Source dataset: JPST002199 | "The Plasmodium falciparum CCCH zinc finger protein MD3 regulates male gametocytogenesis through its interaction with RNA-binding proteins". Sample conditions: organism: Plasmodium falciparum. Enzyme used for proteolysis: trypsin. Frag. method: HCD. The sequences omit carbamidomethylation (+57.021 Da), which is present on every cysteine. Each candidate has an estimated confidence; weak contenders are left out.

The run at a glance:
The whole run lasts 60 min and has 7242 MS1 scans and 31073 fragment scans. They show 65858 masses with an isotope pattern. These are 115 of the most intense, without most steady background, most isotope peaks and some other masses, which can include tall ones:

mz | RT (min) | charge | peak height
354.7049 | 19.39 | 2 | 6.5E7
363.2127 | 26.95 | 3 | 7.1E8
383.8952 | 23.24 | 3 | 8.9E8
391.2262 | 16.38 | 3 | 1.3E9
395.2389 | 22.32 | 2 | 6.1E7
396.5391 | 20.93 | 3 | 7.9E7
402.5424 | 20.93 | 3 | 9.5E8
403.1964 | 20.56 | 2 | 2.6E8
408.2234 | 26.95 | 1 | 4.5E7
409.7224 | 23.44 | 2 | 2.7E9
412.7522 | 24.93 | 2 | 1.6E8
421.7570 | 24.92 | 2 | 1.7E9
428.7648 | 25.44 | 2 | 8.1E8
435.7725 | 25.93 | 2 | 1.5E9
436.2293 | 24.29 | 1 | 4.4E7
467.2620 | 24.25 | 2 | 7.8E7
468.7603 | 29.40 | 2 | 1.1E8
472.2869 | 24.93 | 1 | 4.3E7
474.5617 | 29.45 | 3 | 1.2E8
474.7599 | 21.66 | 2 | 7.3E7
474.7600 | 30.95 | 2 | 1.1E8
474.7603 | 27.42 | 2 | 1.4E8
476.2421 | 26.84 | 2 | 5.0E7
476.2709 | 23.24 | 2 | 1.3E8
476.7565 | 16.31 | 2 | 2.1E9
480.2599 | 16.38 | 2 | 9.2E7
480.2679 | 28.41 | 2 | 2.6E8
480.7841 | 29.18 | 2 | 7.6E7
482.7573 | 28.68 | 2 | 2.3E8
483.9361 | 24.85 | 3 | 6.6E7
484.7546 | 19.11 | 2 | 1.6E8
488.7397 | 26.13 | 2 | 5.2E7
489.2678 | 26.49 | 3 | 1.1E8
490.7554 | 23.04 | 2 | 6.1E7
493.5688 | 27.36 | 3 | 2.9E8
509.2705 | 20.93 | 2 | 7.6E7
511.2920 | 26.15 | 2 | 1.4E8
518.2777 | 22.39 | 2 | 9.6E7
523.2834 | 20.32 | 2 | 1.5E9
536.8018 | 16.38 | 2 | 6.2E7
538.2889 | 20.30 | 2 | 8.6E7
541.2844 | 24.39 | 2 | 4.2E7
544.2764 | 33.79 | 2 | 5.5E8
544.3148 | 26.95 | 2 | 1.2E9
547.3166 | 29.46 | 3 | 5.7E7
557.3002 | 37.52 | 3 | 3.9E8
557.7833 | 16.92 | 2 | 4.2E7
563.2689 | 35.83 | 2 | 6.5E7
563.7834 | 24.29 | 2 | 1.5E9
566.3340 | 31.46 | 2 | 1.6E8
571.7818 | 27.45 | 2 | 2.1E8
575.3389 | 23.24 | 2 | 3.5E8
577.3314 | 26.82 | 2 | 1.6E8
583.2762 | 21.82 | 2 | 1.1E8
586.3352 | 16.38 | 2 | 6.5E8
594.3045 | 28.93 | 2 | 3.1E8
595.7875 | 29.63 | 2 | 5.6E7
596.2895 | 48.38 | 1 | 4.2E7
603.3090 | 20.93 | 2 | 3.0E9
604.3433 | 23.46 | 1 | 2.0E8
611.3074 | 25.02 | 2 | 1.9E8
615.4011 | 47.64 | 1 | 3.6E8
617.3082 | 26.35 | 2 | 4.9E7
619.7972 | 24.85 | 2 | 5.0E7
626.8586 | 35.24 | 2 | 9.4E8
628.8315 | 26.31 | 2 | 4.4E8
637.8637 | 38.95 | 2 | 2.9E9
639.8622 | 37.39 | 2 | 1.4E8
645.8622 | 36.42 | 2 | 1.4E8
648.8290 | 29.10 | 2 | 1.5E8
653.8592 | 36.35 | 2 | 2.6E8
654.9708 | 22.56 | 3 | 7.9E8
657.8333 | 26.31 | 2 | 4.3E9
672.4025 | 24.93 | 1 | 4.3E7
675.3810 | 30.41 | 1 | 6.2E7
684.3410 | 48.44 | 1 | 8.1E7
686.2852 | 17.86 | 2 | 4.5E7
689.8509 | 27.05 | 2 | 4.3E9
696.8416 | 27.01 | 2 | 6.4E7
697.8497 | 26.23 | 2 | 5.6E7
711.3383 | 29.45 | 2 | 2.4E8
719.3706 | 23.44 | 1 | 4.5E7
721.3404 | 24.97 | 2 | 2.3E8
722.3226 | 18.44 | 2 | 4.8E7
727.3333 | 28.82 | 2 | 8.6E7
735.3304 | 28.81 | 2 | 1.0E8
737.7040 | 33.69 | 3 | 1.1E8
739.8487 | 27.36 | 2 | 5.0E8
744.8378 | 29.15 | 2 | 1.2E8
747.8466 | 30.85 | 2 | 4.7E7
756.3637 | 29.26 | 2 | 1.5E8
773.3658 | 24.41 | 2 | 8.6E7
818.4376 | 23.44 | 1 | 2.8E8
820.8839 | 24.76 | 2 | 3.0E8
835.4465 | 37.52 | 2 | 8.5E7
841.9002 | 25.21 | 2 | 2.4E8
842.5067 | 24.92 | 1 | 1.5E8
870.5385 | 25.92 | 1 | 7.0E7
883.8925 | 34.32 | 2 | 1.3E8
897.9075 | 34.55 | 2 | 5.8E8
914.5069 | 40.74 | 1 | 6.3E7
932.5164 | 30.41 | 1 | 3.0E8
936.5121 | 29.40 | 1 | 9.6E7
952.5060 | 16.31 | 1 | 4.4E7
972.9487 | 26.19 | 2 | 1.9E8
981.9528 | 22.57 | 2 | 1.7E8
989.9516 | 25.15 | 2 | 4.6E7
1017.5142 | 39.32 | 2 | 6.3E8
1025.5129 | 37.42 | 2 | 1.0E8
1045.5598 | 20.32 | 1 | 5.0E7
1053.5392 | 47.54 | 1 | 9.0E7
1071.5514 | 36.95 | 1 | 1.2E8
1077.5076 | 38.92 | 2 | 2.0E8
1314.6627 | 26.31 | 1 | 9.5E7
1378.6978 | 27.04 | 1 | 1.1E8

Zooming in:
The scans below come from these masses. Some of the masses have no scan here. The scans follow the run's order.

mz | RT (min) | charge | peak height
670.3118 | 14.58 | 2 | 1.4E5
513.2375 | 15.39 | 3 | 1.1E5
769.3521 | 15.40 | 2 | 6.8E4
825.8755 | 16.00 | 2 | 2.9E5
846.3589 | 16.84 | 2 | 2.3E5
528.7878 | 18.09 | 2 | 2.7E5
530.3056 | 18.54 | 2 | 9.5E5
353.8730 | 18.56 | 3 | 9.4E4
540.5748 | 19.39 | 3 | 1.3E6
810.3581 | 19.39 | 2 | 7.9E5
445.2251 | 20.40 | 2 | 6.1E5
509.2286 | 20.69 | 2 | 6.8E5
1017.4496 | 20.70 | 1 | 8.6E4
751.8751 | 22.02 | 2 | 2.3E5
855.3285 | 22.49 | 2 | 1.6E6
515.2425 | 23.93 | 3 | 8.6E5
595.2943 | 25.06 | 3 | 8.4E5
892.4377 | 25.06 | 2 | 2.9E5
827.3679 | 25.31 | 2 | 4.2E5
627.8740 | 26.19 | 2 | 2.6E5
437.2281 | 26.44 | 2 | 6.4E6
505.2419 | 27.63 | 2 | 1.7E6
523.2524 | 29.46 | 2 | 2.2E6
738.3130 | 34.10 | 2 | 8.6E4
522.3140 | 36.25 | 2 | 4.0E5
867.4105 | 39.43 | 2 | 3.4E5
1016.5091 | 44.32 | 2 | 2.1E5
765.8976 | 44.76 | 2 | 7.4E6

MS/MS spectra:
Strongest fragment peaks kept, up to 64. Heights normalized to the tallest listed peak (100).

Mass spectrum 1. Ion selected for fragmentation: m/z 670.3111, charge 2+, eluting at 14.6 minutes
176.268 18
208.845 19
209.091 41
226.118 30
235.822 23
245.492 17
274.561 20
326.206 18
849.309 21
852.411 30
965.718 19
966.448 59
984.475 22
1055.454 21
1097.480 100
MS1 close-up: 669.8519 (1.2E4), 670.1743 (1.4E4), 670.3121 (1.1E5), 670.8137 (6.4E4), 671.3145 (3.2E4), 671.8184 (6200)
Best candidate: NKMNNTFNSNR
Conf.: fairly high, 90%
Fragment assignments:
176.268 18 ?
208.845 19 ?
209.091 41 ?
226.118 30 b2-NH3
235.822 23 ?
245.492 17 ?
274.561 20 ?
326.206 18 ?
849.309 21 ?
852.411 30 y7
965.718 19 ?
966.448 59 y8
984.475 22 ?
1055.454 21 ?
1097.480 100 y9

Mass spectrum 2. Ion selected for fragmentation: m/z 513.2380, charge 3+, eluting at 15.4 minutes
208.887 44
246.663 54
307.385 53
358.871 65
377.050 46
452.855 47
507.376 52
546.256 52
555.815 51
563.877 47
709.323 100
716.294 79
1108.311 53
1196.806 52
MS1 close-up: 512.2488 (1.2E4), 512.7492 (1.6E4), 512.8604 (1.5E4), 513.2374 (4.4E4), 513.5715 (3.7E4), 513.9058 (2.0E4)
Best candidate: RNDESNIYENQR
Conf.: fairly high, 90%
Fragment assignments:
208.887 44 ?
246.663 54 ?
307.385 53 ?
358.871 65 ?
377.050 46 ?
452.855 47 ?
507.376 52 ?
546.256 52 y4
555.815 51 ?
563.877 47 ?
709.323 100 y5
716.294 79 b6
1108.311 53 ?
1196.806 52 ?

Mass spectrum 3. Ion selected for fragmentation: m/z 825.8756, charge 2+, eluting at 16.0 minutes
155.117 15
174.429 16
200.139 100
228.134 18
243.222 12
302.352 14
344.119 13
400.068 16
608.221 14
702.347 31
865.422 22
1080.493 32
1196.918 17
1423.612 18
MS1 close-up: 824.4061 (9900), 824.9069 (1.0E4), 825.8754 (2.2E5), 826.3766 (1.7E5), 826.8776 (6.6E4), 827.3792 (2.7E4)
Best candidate: NINNDTNYNNNNVK
Conf.: fairly high, 90%
Fragment assignments:
155.117 15 ?
174.429 16 ?
200.139 100 a2
228.134 18 b2
243.222 12 ?
302.352 14 ?
344.119 13 NND internal
400.068 16 ?
608.221 14 ?
702.347 31 y6
865.422 22 y7
1080.493 32 y9
1196.918 17 ?
1423.612 18 y12

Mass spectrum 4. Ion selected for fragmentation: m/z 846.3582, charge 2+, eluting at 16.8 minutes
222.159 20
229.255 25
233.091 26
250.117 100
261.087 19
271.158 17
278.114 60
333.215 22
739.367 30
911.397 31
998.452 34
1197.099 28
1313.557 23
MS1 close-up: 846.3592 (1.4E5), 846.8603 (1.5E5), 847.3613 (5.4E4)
Best candidate: NYTSNNSGDYNESVK
Conf.: fairly high, 90%
Fragment assignments:
222.159 20 ?
229.255 25 ?
233.091 26 ?
250.117 100 a2
261.087 19 b2-NH3
271.158 17 ?
278.114 60 b2
333.215 22 y3
739.367 30 y6
911.397 31 y8
998.452 34 y9
1197.099 28 ?
1313.557 23 y12

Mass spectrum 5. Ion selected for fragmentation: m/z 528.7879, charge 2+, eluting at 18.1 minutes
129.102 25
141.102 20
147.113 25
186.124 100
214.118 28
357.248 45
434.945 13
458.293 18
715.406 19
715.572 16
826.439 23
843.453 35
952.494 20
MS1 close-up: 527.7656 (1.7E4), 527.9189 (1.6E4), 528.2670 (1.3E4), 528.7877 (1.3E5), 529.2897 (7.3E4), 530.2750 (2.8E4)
Best candidate: NVQQETPIK
Conf.: high, 99%
Fragment assignments:
129.102 25 y1-H2O
141.102 20 ?
147.113 25 y1
186.124 100 a2
214.118 28 b2
357.248 45 y3
434.945 13 ?
458.293 18 y4
715.406 19 y6
715.572 16 ?
826.439 23 y7-NH3
843.453 35 y7
952.494 20 ?

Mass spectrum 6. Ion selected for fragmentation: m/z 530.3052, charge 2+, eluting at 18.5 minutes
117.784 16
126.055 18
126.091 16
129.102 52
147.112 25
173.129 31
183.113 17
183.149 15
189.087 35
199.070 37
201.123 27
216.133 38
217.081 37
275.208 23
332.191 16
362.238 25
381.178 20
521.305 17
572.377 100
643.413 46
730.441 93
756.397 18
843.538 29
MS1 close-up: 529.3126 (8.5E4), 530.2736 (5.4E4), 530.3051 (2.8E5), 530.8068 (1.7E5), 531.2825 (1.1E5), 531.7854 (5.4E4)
Best candidate: ESLSAPISKK
Conf.: high, 99%
Fragment assignments:
117.784 16 ?
126.055 18 ?
126.091 16 ?
129.102 52 y1-H2O
147.112 25 y1
173.129 31 SL-CO internal
183.113 17 SL-H2O internal
183.149 15 ?
189.087 35 a2
199.070 37 b2-H2O
201.123 27 SL internal
216.133 38 SK internal
217.081 37 b2
275.208 23 y2
332.191 16 ?
362.238 25 y3
381.178 20 ?
521.305 17 prec-H2O++
572.377 100 y5
643.413 46 y6
730.441 93 y7
756.397 18 ?
843.538 29 y8

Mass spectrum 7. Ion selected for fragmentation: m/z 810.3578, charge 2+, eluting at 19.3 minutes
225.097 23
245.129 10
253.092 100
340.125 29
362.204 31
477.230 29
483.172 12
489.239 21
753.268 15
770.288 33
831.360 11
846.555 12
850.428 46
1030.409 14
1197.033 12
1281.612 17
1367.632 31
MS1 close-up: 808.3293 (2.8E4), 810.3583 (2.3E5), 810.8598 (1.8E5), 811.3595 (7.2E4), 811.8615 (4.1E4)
Best candidate: DHSGMNQPYIDSQK
Conf.: fairly high, 90%
Fragment assignments:
225.097 23 a2
245.129 10 ?
253.092 100 b2
340.125 29 b3
362.204 31 y3
477.230 29 y4
483.172 12 ?
489.239 21 PYID internal
753.268 15 b7-NH3
770.288 33 b7
831.360 11 ?
846.555 12 ?
850.428 46 y7
1030.409 14 b9
1197.033 12 ?
1281.612 17 ?
1367.632 31 y12

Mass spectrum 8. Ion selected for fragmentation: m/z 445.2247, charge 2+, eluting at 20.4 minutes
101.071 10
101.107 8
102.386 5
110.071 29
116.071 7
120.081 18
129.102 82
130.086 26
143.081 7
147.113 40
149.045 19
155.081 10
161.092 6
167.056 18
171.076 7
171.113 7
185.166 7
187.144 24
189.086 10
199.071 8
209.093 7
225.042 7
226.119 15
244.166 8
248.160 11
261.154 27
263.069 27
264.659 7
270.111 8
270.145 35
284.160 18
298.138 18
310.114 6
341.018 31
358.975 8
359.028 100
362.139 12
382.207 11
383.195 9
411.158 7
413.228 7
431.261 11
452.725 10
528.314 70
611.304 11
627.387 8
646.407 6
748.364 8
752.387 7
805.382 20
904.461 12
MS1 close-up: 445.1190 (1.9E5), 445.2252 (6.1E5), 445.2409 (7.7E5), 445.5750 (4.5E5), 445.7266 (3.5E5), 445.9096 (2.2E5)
Best candidate: M[+15.9949]DVPGLNK
Conf.: high, 99%
Fragment assignments:
101.071 10 ?
101.107 8 immonium K
102.386 5 ?
110.071 29 ?
116.071 7 ?
120.081 18 ?
129.102 82 y1-H2O
130.086 26 y1-NH3
143.081 7 ?
147.113 40 y1
149.045 19 ?
155.081 10 ?
161.092 6 ?
167.056 18 ?
171.076 7 ?
171.113 7 ?
185.166 7 ?
187.144 24 ?
189.086 10 ?
199.071 8 b2-CH4SO
209.093 7 ?
225.042 7 ?
226.119 15 ?
244.166 8 ?
248.160 11 ?
261.154 27 y2
263.069 27 b2
264.659 7 y5++
270.111 8 ?
270.145 35 ?
284.160 18 ?
298.138 18 b3-CH4SO
310.114 6 ?
341.018 31 ?
358.975 8 ?
359.028 100 ?
362.139 12 b3
382.207 11 PGLN internal
383.195 9 ?
411.158 7 ?
413.228 7 prec-CH4SO++
431.261 11 y4
452.725 10 ?
528.314 70 y5
611.304 11 ?
627.387 8 y6
646.407 6 ?
748.364 8 ?
752.387 7 ?
805.382 20 ?
904.461 12 ?

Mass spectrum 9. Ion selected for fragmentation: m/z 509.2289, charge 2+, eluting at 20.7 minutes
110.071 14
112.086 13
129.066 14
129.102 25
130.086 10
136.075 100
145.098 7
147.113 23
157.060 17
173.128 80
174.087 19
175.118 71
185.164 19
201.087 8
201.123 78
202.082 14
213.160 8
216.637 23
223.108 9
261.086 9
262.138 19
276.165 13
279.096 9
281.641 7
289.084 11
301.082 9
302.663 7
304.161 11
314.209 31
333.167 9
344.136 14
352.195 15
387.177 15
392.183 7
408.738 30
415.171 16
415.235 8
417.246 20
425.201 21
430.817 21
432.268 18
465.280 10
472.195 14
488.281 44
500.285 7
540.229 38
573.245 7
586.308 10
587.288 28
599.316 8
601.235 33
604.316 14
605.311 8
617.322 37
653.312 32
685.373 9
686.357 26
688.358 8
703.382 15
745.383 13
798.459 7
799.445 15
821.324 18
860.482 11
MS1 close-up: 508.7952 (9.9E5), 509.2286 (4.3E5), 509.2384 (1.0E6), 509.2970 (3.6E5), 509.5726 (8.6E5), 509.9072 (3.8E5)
Best candidate: NSYIDYDK
Conf.: high, 99%
Fragment assignments:
110.071 14 ?
112.086 13 ?
129.066 14 ?
129.102 25 y1-H2O
130.086 10 y1-NH3
136.075 100 immonium Y
145.098 7 ?
147.113 23 y1
157.060 17 ?
173.128 80 ?
174.087 19 a2
175.118 71 ?
185.164 19 ?
201.087 8 ?
201.123 78 ?
202.082 14 b2
213.160 8 ?
216.637 23 ?
223.108 9 ?
261.086 9 ?
262.138 19 y2
276.165 13 ?
279.096 9 ?
281.641 7 ?
289.084 11 ?
301.082 9 ?
302.663 7 ?
304.161 11 ?
314.209 31 ?
333.167 9 ?
344.136 14 ?
352.195 15 ?
387.177 15 ?
392.183 7 YID internal
408.738 30 ?
415.171 16 ?
415.235 8 ?
417.246 20 ?
425.201 21 y3
430.817 21 ?
432.268 18 ?
465.280 10 ?
472.195 14 ?
488.281 44 ?
500.285 7 ?
540.229 38 y4
573.245 7 ?
586.308 10 ?
587.288 28 ?
599.316 8 ?
601.235 33 ?
604.316 14 ?
605.311 8 ?
617.322 37 ?
653.312 32 y5
685.373 9 ?
686.357 26 ?
688.358 8 ?
703.382 15 ?
745.383 13 ?
798.459 7 ?
799.445 15 ?
821.324 18 ?
860.482 11 ?

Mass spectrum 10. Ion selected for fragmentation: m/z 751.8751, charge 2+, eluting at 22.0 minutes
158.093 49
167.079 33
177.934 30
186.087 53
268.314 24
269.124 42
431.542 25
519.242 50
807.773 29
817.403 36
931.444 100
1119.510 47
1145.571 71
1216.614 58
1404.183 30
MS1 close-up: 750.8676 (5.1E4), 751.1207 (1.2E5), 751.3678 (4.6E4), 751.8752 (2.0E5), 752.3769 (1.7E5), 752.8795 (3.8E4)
Best candidate: NATATINGLQGGEEK
Conf.: fairly high, 90%
Fragment assignments:
158.093 49 a2
167.079 33 ?
177.934 30 ?
186.087 53 b2
268.314 24 ?
269.124 42 b3-H2O
431.542 25 ?
519.242 50 y5
807.773 29 ?
817.403 36 y8
931.444 100 y9
1119.510 47 ?
1145.571 71 y11
1216.614 58 y12
1404.183 30 ?

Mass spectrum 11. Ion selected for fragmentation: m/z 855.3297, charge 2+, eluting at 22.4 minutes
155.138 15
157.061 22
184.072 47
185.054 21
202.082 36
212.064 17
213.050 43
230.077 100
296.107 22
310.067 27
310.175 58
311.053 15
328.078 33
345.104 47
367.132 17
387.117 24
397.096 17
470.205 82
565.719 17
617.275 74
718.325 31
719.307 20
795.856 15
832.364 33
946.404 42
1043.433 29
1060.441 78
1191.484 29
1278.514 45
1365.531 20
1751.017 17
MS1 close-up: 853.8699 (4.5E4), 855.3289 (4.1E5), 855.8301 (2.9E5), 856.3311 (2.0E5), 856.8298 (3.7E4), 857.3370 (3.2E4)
Best candidate: NDDSSMNNNTFCYK
Conf.: high, 99%
Fragment assignments:
155.138 15 ?
157.061 22 ?
184.072 47 ?
185.054 21 ?
202.082 36 a2
212.064 17 b2-H2O
213.050 43 b2-NH3
230.077 100 b2
296.107 22 ?
310.067 27 ?
310.175 58 y2
311.053 15 ?
328.078 33 b3-NH3
345.104 47 b3
367.132 17 ?
387.117 24 ?
397.096 17 ?
470.205 82 y3
565.719 17 ?
617.275 74 y4
718.325 31 y5
719.307 20 ?
795.856 15 ?
832.364 33 y6
946.404 42 y7
1043.433 29 y8-NH3
1060.441 78 y8
1191.484 29 y9
1278.514 45 y10
1365.531 20 y11
1751.017 17 ?

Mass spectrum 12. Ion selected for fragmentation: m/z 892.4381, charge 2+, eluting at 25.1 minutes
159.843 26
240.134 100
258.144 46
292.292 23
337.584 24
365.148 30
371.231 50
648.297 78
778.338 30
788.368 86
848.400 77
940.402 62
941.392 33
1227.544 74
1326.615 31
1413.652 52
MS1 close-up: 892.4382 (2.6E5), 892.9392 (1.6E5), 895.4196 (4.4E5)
Best candidate: EKLSVSSIYEGSNNEK
Conf.: fairly high, 90%
Fragment assignments:
159.843 26 ?
240.134 100 b2-H2O
258.144 46 b2
292.292 23 ?
337.584 24 ?
365.148 30 ?
371.231 50 b3
648.297 78 y6
778.338 30 ?
788.368 86 ?
848.400 77 ?
940.402 62 y8
941.392 33 y8 isotope
1227.544 74 y11
1326.615 31 y12
1413.652 52 y13

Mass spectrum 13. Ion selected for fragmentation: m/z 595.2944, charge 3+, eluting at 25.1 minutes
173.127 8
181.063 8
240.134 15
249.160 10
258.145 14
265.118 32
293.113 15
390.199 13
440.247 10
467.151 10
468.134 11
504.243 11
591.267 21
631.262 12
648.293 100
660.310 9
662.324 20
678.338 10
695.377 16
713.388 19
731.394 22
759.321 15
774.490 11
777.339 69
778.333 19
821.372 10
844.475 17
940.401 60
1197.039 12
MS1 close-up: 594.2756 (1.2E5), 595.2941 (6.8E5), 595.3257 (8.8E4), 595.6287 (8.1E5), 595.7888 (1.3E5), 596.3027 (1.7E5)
The same neutral mass as scan 12, in a different charge state and at about the same time. Shared peaks include that scan's b2, y6 and y8.
Best candidate: EKLSVSSIYEGSNNEK
Conf.: high, 99%
Fragment assignments:
173.127 8 ?
181.063 8 ?
240.134 15 b2-H2O
249.160 10 ?
258.145 14 b2
265.118 32 YE-CO internal
293.113 15 YE internal
390.199 13 y3
440.247 10 b4-H2O
467.151 10 ?
468.134 11 ?
504.243 11 y4
591.267 21 y5
631.262 12 y6-NH3
648.293 100 y6
660.310 9 ?
662.324 20 ?
678.338 10 ?
695.377 16 ?
713.388 19 b7-H2O
731.394 22 b7
759.321 15 y7-H2O
774.490 11 ?
777.339 69 y7
778.333 19 y7 isotope
821.372 10 ?
844.475 17 b8
940.401 60 y8
1197.039 12 ?

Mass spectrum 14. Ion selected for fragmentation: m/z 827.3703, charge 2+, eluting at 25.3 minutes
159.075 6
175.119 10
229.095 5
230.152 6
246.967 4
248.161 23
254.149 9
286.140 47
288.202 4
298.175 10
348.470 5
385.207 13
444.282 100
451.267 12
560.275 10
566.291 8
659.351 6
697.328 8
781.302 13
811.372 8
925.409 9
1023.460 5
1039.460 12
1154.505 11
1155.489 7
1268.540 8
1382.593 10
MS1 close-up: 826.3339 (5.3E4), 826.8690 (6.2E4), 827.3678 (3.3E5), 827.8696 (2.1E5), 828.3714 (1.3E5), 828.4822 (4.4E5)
Best candidate: GTINNDNNNMDYLR
Conf.: high, 99%
Fragment assignments:
159.075 6 b2
175.119 10 y1
229.095 5 ?
230.152 6 ?
246.967 4 ?
248.161 23 ?
254.149 9 b3-H2O
286.140 47 ?
288.202 4 y2
298.175 10 ?
348.470 5 ?
385.207 13 ?
444.282 100 ?
451.267 12 y3
560.275 10 ?
566.291 8 y4
659.351 6 ?
697.328 8 y5
781.302 13 ?
811.372 8 y6
925.409 9 y7
1023.460 5 ?
1039.460 12 y8
1154.505 11 y9
1155.489 7 y9 isotope
1268.540 8 y10
1382.593 10 y11

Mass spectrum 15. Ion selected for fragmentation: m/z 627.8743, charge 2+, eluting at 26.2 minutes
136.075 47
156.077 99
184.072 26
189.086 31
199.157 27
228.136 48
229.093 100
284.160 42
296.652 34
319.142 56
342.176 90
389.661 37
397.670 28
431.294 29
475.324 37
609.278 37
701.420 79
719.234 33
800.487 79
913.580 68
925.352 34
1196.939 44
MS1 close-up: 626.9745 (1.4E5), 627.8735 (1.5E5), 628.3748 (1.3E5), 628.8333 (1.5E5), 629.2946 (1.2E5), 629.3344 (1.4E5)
Best candidate: NNLIVPESLKK
Conf.: high, 99%
Fragment assignments:
136.075 47 ?
156.077 99 ?
184.072 26 ?
189.086 31 ?
199.157 27 ?
228.136 48 NL internal
229.093 100 b2
284.160 42 ?
296.652 34 ?
319.142 56 ?
342.176 90 b3
389.661 37 ?
397.670 28 ?
431.294 29 ?
475.324 37 y4
609.278 37 ?
701.420 79 y6
719.234 33 ?
800.487 79 y7
913.580 68 y8
925.352 34 ?
1196.939 44 ?

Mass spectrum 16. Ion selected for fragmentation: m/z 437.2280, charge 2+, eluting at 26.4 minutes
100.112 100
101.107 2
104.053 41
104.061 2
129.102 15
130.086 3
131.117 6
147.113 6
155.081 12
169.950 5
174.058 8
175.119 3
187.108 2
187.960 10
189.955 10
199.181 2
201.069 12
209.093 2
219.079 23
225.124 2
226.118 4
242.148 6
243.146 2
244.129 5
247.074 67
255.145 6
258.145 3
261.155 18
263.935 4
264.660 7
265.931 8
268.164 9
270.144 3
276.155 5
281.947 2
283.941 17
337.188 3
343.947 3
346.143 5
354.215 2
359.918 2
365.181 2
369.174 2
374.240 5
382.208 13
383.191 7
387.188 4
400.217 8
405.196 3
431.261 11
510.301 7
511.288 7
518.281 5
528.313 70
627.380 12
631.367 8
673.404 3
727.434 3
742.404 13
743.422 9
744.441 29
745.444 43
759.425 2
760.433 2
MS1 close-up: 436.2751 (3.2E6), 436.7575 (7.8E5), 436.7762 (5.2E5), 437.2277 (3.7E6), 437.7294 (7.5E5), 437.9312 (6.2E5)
Relative to scan 8, the neutral mass is about 15.99 Da lighter. Shared peaks include scan 8's y1, y2, y4, y5, y5++ and y6. Shifted by that mass: scan 8's b2 to 247.074, b3 to 346.143.
Best candidate: MDVPGLNK
Conf.: high, 99%
Fragment assignments:
100.112 100 ?
101.107 2 immonium K
104.053 41 immonium M
104.061 2 ?
129.102 15 y1-H2O
130.086 3 y1-NH3
131.117 6 ?
147.113 6 y1
155.081 12 PG internal
169.950 5 ?
174.058 8 ?
175.119 3 ?
187.108 2 ?
187.960 10 ?
189.955 10 ?
199.181 2 ?
201.069 12 ?
209.093 2 ?
219.079 23 a2
225.124 2 ?
226.118 4 ?
242.148 6 ?
243.146 2 y2-H2O
244.129 5 y2-NH3
247.074 67 b2
255.145 6 ?
258.145 3 ?
261.155 18 y2
263.935 4 ?
264.660 7 y5++
265.931 8 ?
268.164 9 PGL internal
270.144 3 ?
276.155 5 ?
281.947 2 ?
283.941 17 ?
337.188 3 ?
343.947 3 ?
346.143 5 b3
354.215 2 ?
359.918 2 ?
365.181 2 ?
369.174 2 DVPG internal
374.240 5 y3
382.208 13 PGLN internal
383.191 7 ?
387.188 4 ?
400.217 8 ?
405.196 3 ?
431.261 11 y4
510.301 7 ?
511.288 7 y5-NH3
518.281 5 ?
528.313 70 y5
627.380 12 y6
631.367 8 ?
673.404 3 ?
727.434 3 ?
742.404 13 y7
743.422 9 ?
744.441 29 ?
745.444 43 ?
759.425 2 ?
760.433 2 ?

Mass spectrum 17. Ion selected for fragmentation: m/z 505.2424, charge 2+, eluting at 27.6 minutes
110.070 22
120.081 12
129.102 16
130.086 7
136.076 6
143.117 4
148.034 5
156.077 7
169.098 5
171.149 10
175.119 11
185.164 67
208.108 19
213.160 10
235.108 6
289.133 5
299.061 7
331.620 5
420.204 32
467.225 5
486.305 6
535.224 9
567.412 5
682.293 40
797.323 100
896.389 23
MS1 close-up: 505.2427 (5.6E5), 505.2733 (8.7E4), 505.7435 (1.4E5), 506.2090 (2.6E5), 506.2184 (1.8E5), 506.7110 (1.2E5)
Best candidate: IVDFDNMR
Conf.: high, 99%
Fragment assignments:
110.070 22 ?
120.081 12 immonium F
129.102 16 ?
130.086 7 ?
136.076 6 ?
143.117 4 ?
148.034 5 ?
156.077 7 ?
169.098 5 ?
171.149 10 ?
175.119 11 y1
185.164 67 a2
208.108 19 ?
213.160 10 b2
235.108 6 ?
289.133 5 y2-NH3
299.061 7 ?
331.620 5 ?
420.204 32 y3
467.225 5 ?
486.305 6 ?
535.224 9 y4
567.412 5 ?
682.293 40 y5
797.323 100 y6
896.389 23 y7

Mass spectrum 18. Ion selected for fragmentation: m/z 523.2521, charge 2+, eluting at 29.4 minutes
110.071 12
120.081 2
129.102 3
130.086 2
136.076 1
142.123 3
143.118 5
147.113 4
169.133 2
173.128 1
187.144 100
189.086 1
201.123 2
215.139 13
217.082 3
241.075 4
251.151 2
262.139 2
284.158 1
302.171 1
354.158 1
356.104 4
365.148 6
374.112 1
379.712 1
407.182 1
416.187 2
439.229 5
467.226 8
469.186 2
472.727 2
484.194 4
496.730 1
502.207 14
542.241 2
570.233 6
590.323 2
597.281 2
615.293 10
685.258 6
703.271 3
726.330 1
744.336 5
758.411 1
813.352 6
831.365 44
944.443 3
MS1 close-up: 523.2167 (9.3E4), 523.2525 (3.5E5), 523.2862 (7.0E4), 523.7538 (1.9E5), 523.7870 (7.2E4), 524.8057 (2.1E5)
Best candidate: TDAVLDESPV
Conf.: fairly high, 90%
Fragment assignments:
110.071 12 ?
120.081 2 ?
129.102 3 ?
130.086 2 ?
136.076 1 ?
142.123 3 ?
143.118 5 ?
147.113 4 ?
169.133 2 ?
173.128 1 ?
187.144 100 ?
189.086 1 a2
201.123 2 ?
215.139 13 y2
217.082 3 b2
241.075 4 ?
251.151 2 ?
262.139 2 ?
284.158 1 y3-H2O
302.171 1 y3
354.158 1 ?
356.104 4 ?
365.148 6 ?
374.112 1 ?
379.712 1 ?
407.182 1 ?
416.187 2 ?
439.229 5 ?
467.226 8 ?
469.186 2 ?
472.727 2 ?
484.194 4 ?
496.730 1 ?
502.207 14 ?
542.241 2 ?
570.233 6 ?
590.323 2 ?
597.281 2 b6-H2O
615.293 10 b6
685.258 6 ?
703.271 3 ?
726.330 1 b7-H2O
744.336 5 b7
758.411 1 y7
813.352 6 b8-H2O
831.365 44 b8
944.443 3 y9

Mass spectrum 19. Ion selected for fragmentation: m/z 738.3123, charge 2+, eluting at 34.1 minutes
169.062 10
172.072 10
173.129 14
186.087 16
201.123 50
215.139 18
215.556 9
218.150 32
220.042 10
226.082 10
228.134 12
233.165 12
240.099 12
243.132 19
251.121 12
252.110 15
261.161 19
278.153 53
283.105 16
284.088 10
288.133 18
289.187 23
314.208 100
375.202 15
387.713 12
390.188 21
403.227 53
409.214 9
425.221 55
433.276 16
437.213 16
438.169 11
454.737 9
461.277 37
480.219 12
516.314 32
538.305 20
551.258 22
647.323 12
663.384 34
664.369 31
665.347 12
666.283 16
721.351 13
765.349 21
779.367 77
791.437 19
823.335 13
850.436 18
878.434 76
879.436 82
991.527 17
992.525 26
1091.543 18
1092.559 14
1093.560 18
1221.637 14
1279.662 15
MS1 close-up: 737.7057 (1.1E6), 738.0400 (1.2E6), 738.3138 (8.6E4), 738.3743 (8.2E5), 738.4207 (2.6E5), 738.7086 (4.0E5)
Best candidate: no reliable match
Several fragments fit a peptide of similar m/z: LGEHNIDVLEGNEQFINAAK, 3+, precursor 737.70. Ions: 218.150 -> y2 | 289.187 -> y3 | 403.227 -> y4 | 437.213 -> b4 | 516.314 -> y5 | 551.258 -> b5 | 663.384 -> y6 | 779.367 -> b7 | 791.437 -> y7 | 878.434 -> b8 | 991.527 -> b9 | 1091.543 -> y10

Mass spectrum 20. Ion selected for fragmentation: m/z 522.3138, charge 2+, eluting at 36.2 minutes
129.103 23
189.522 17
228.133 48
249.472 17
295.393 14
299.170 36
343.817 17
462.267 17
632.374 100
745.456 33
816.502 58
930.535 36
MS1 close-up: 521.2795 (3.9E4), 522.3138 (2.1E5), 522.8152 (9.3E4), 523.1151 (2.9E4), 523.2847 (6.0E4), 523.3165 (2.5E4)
Best candidate: INALGLLSSR
Conf.: high, 99%
Fragment assignments:
129.103 23 ?
189.522 17 ?
228.133 48 b2
249.472 17 ?
295.393 14 ?
299.170 36 b3
343.817 17 ?
462.267 17 y4
632.374 100 y6
745.456 33 y7
816.502 58 y8
930.535 36 y9

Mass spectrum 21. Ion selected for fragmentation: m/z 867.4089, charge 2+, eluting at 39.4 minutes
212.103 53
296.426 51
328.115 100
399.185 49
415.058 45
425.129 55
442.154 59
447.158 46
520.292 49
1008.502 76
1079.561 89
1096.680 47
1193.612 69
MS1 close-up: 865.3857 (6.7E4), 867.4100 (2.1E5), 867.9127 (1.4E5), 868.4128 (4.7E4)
Best candidate: NPDDVNANFLNEMIK
Conf.: fairly high, 90%
Fragment assignments:
212.103 53 b2
296.426 51 ?
328.115 100 PDD internal
399.185 49 ?
415.058 45 ?
425.129 55 b4-NH3
442.154 59 b4
447.158 46 ?
520.292 49 y4
1008.502 76 y8
1079.561 89 y9
1096.680 47 ?
1193.612 69 y10

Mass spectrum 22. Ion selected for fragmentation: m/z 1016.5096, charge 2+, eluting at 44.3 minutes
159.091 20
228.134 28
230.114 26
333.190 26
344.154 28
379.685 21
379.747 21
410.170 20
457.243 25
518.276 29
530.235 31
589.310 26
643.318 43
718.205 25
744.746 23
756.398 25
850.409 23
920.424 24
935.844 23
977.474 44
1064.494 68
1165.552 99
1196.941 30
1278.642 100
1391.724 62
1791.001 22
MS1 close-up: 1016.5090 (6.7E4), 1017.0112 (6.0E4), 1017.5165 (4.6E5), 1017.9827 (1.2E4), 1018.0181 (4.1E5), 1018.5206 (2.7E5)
Best candidate: unassigned

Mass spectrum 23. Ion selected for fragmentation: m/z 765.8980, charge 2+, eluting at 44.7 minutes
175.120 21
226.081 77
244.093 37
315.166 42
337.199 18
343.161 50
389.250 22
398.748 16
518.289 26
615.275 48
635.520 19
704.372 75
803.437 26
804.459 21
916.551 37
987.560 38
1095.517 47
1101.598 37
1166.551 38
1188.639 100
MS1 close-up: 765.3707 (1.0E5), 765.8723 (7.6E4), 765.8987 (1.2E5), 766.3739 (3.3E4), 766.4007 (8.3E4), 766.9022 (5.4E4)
Best candidate: [+42.0106]-SNVSNALVWELTR
Conf.: high, 99%
Fragment assignments:
175.120 21 y1
226.081 77 b2-H2O
244.093 37 b2
315.166 42 a3
337.199 18 ?
343.161 50 b3
389.250 22 y3
398.748 16 ?
518.289 26 y4
615.275 48 b6
635.520 19 ?
704.372 75 y5
803.437 26 y6
804.459 21 ?
916.551 37 ?
987.560 38 y8
1095.517 47 ?
1101.598 37 y9
1166.551 38 ?
1188.639 100 y10

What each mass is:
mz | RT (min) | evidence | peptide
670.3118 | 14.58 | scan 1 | NKMNNTFNSNR
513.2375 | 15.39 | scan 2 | RNDESNIYENQR
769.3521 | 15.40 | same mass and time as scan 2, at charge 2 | RNDESNIYENQR
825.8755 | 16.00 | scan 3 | NINNDTNYNNNNVK
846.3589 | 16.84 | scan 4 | NYTSNNSGDYNESVK
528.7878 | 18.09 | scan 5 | NVQQETPIK
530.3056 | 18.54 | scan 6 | ESLSAPISKK
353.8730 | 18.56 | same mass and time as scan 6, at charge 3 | ESLSAPISKK
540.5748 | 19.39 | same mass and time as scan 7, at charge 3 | DHSGMNQPYIDSQK
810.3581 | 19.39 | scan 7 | DHSGMNQPYIDSQK
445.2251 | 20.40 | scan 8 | M[+15.9949]DVPGLNK
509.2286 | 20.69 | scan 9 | NSYIDYDK
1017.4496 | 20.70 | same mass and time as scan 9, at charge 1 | NSYIDYDK
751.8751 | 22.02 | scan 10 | NATATINGLQGGEEK
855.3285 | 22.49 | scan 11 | NDDSSMNNNTFCYK
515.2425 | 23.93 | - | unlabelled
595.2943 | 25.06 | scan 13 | EKLSVSSIYEGSNNEK
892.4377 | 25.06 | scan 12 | EKLSVSSIYEGSNNEK
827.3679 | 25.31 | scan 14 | GTINNDNNNMDYLR
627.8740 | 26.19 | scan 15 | NNLIVPESLKK
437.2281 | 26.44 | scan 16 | MDVPGLNK
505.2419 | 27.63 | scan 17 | IVDFDNMR
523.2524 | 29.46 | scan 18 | TDAVLDESPV
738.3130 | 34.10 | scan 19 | unlabelled
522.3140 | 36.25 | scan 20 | INALGLLSSR
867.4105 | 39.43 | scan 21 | NPDDVNANFLNEMIK
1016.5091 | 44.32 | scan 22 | unlabelled
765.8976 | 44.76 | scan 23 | [+42.0106]-SNVSNALVWELTR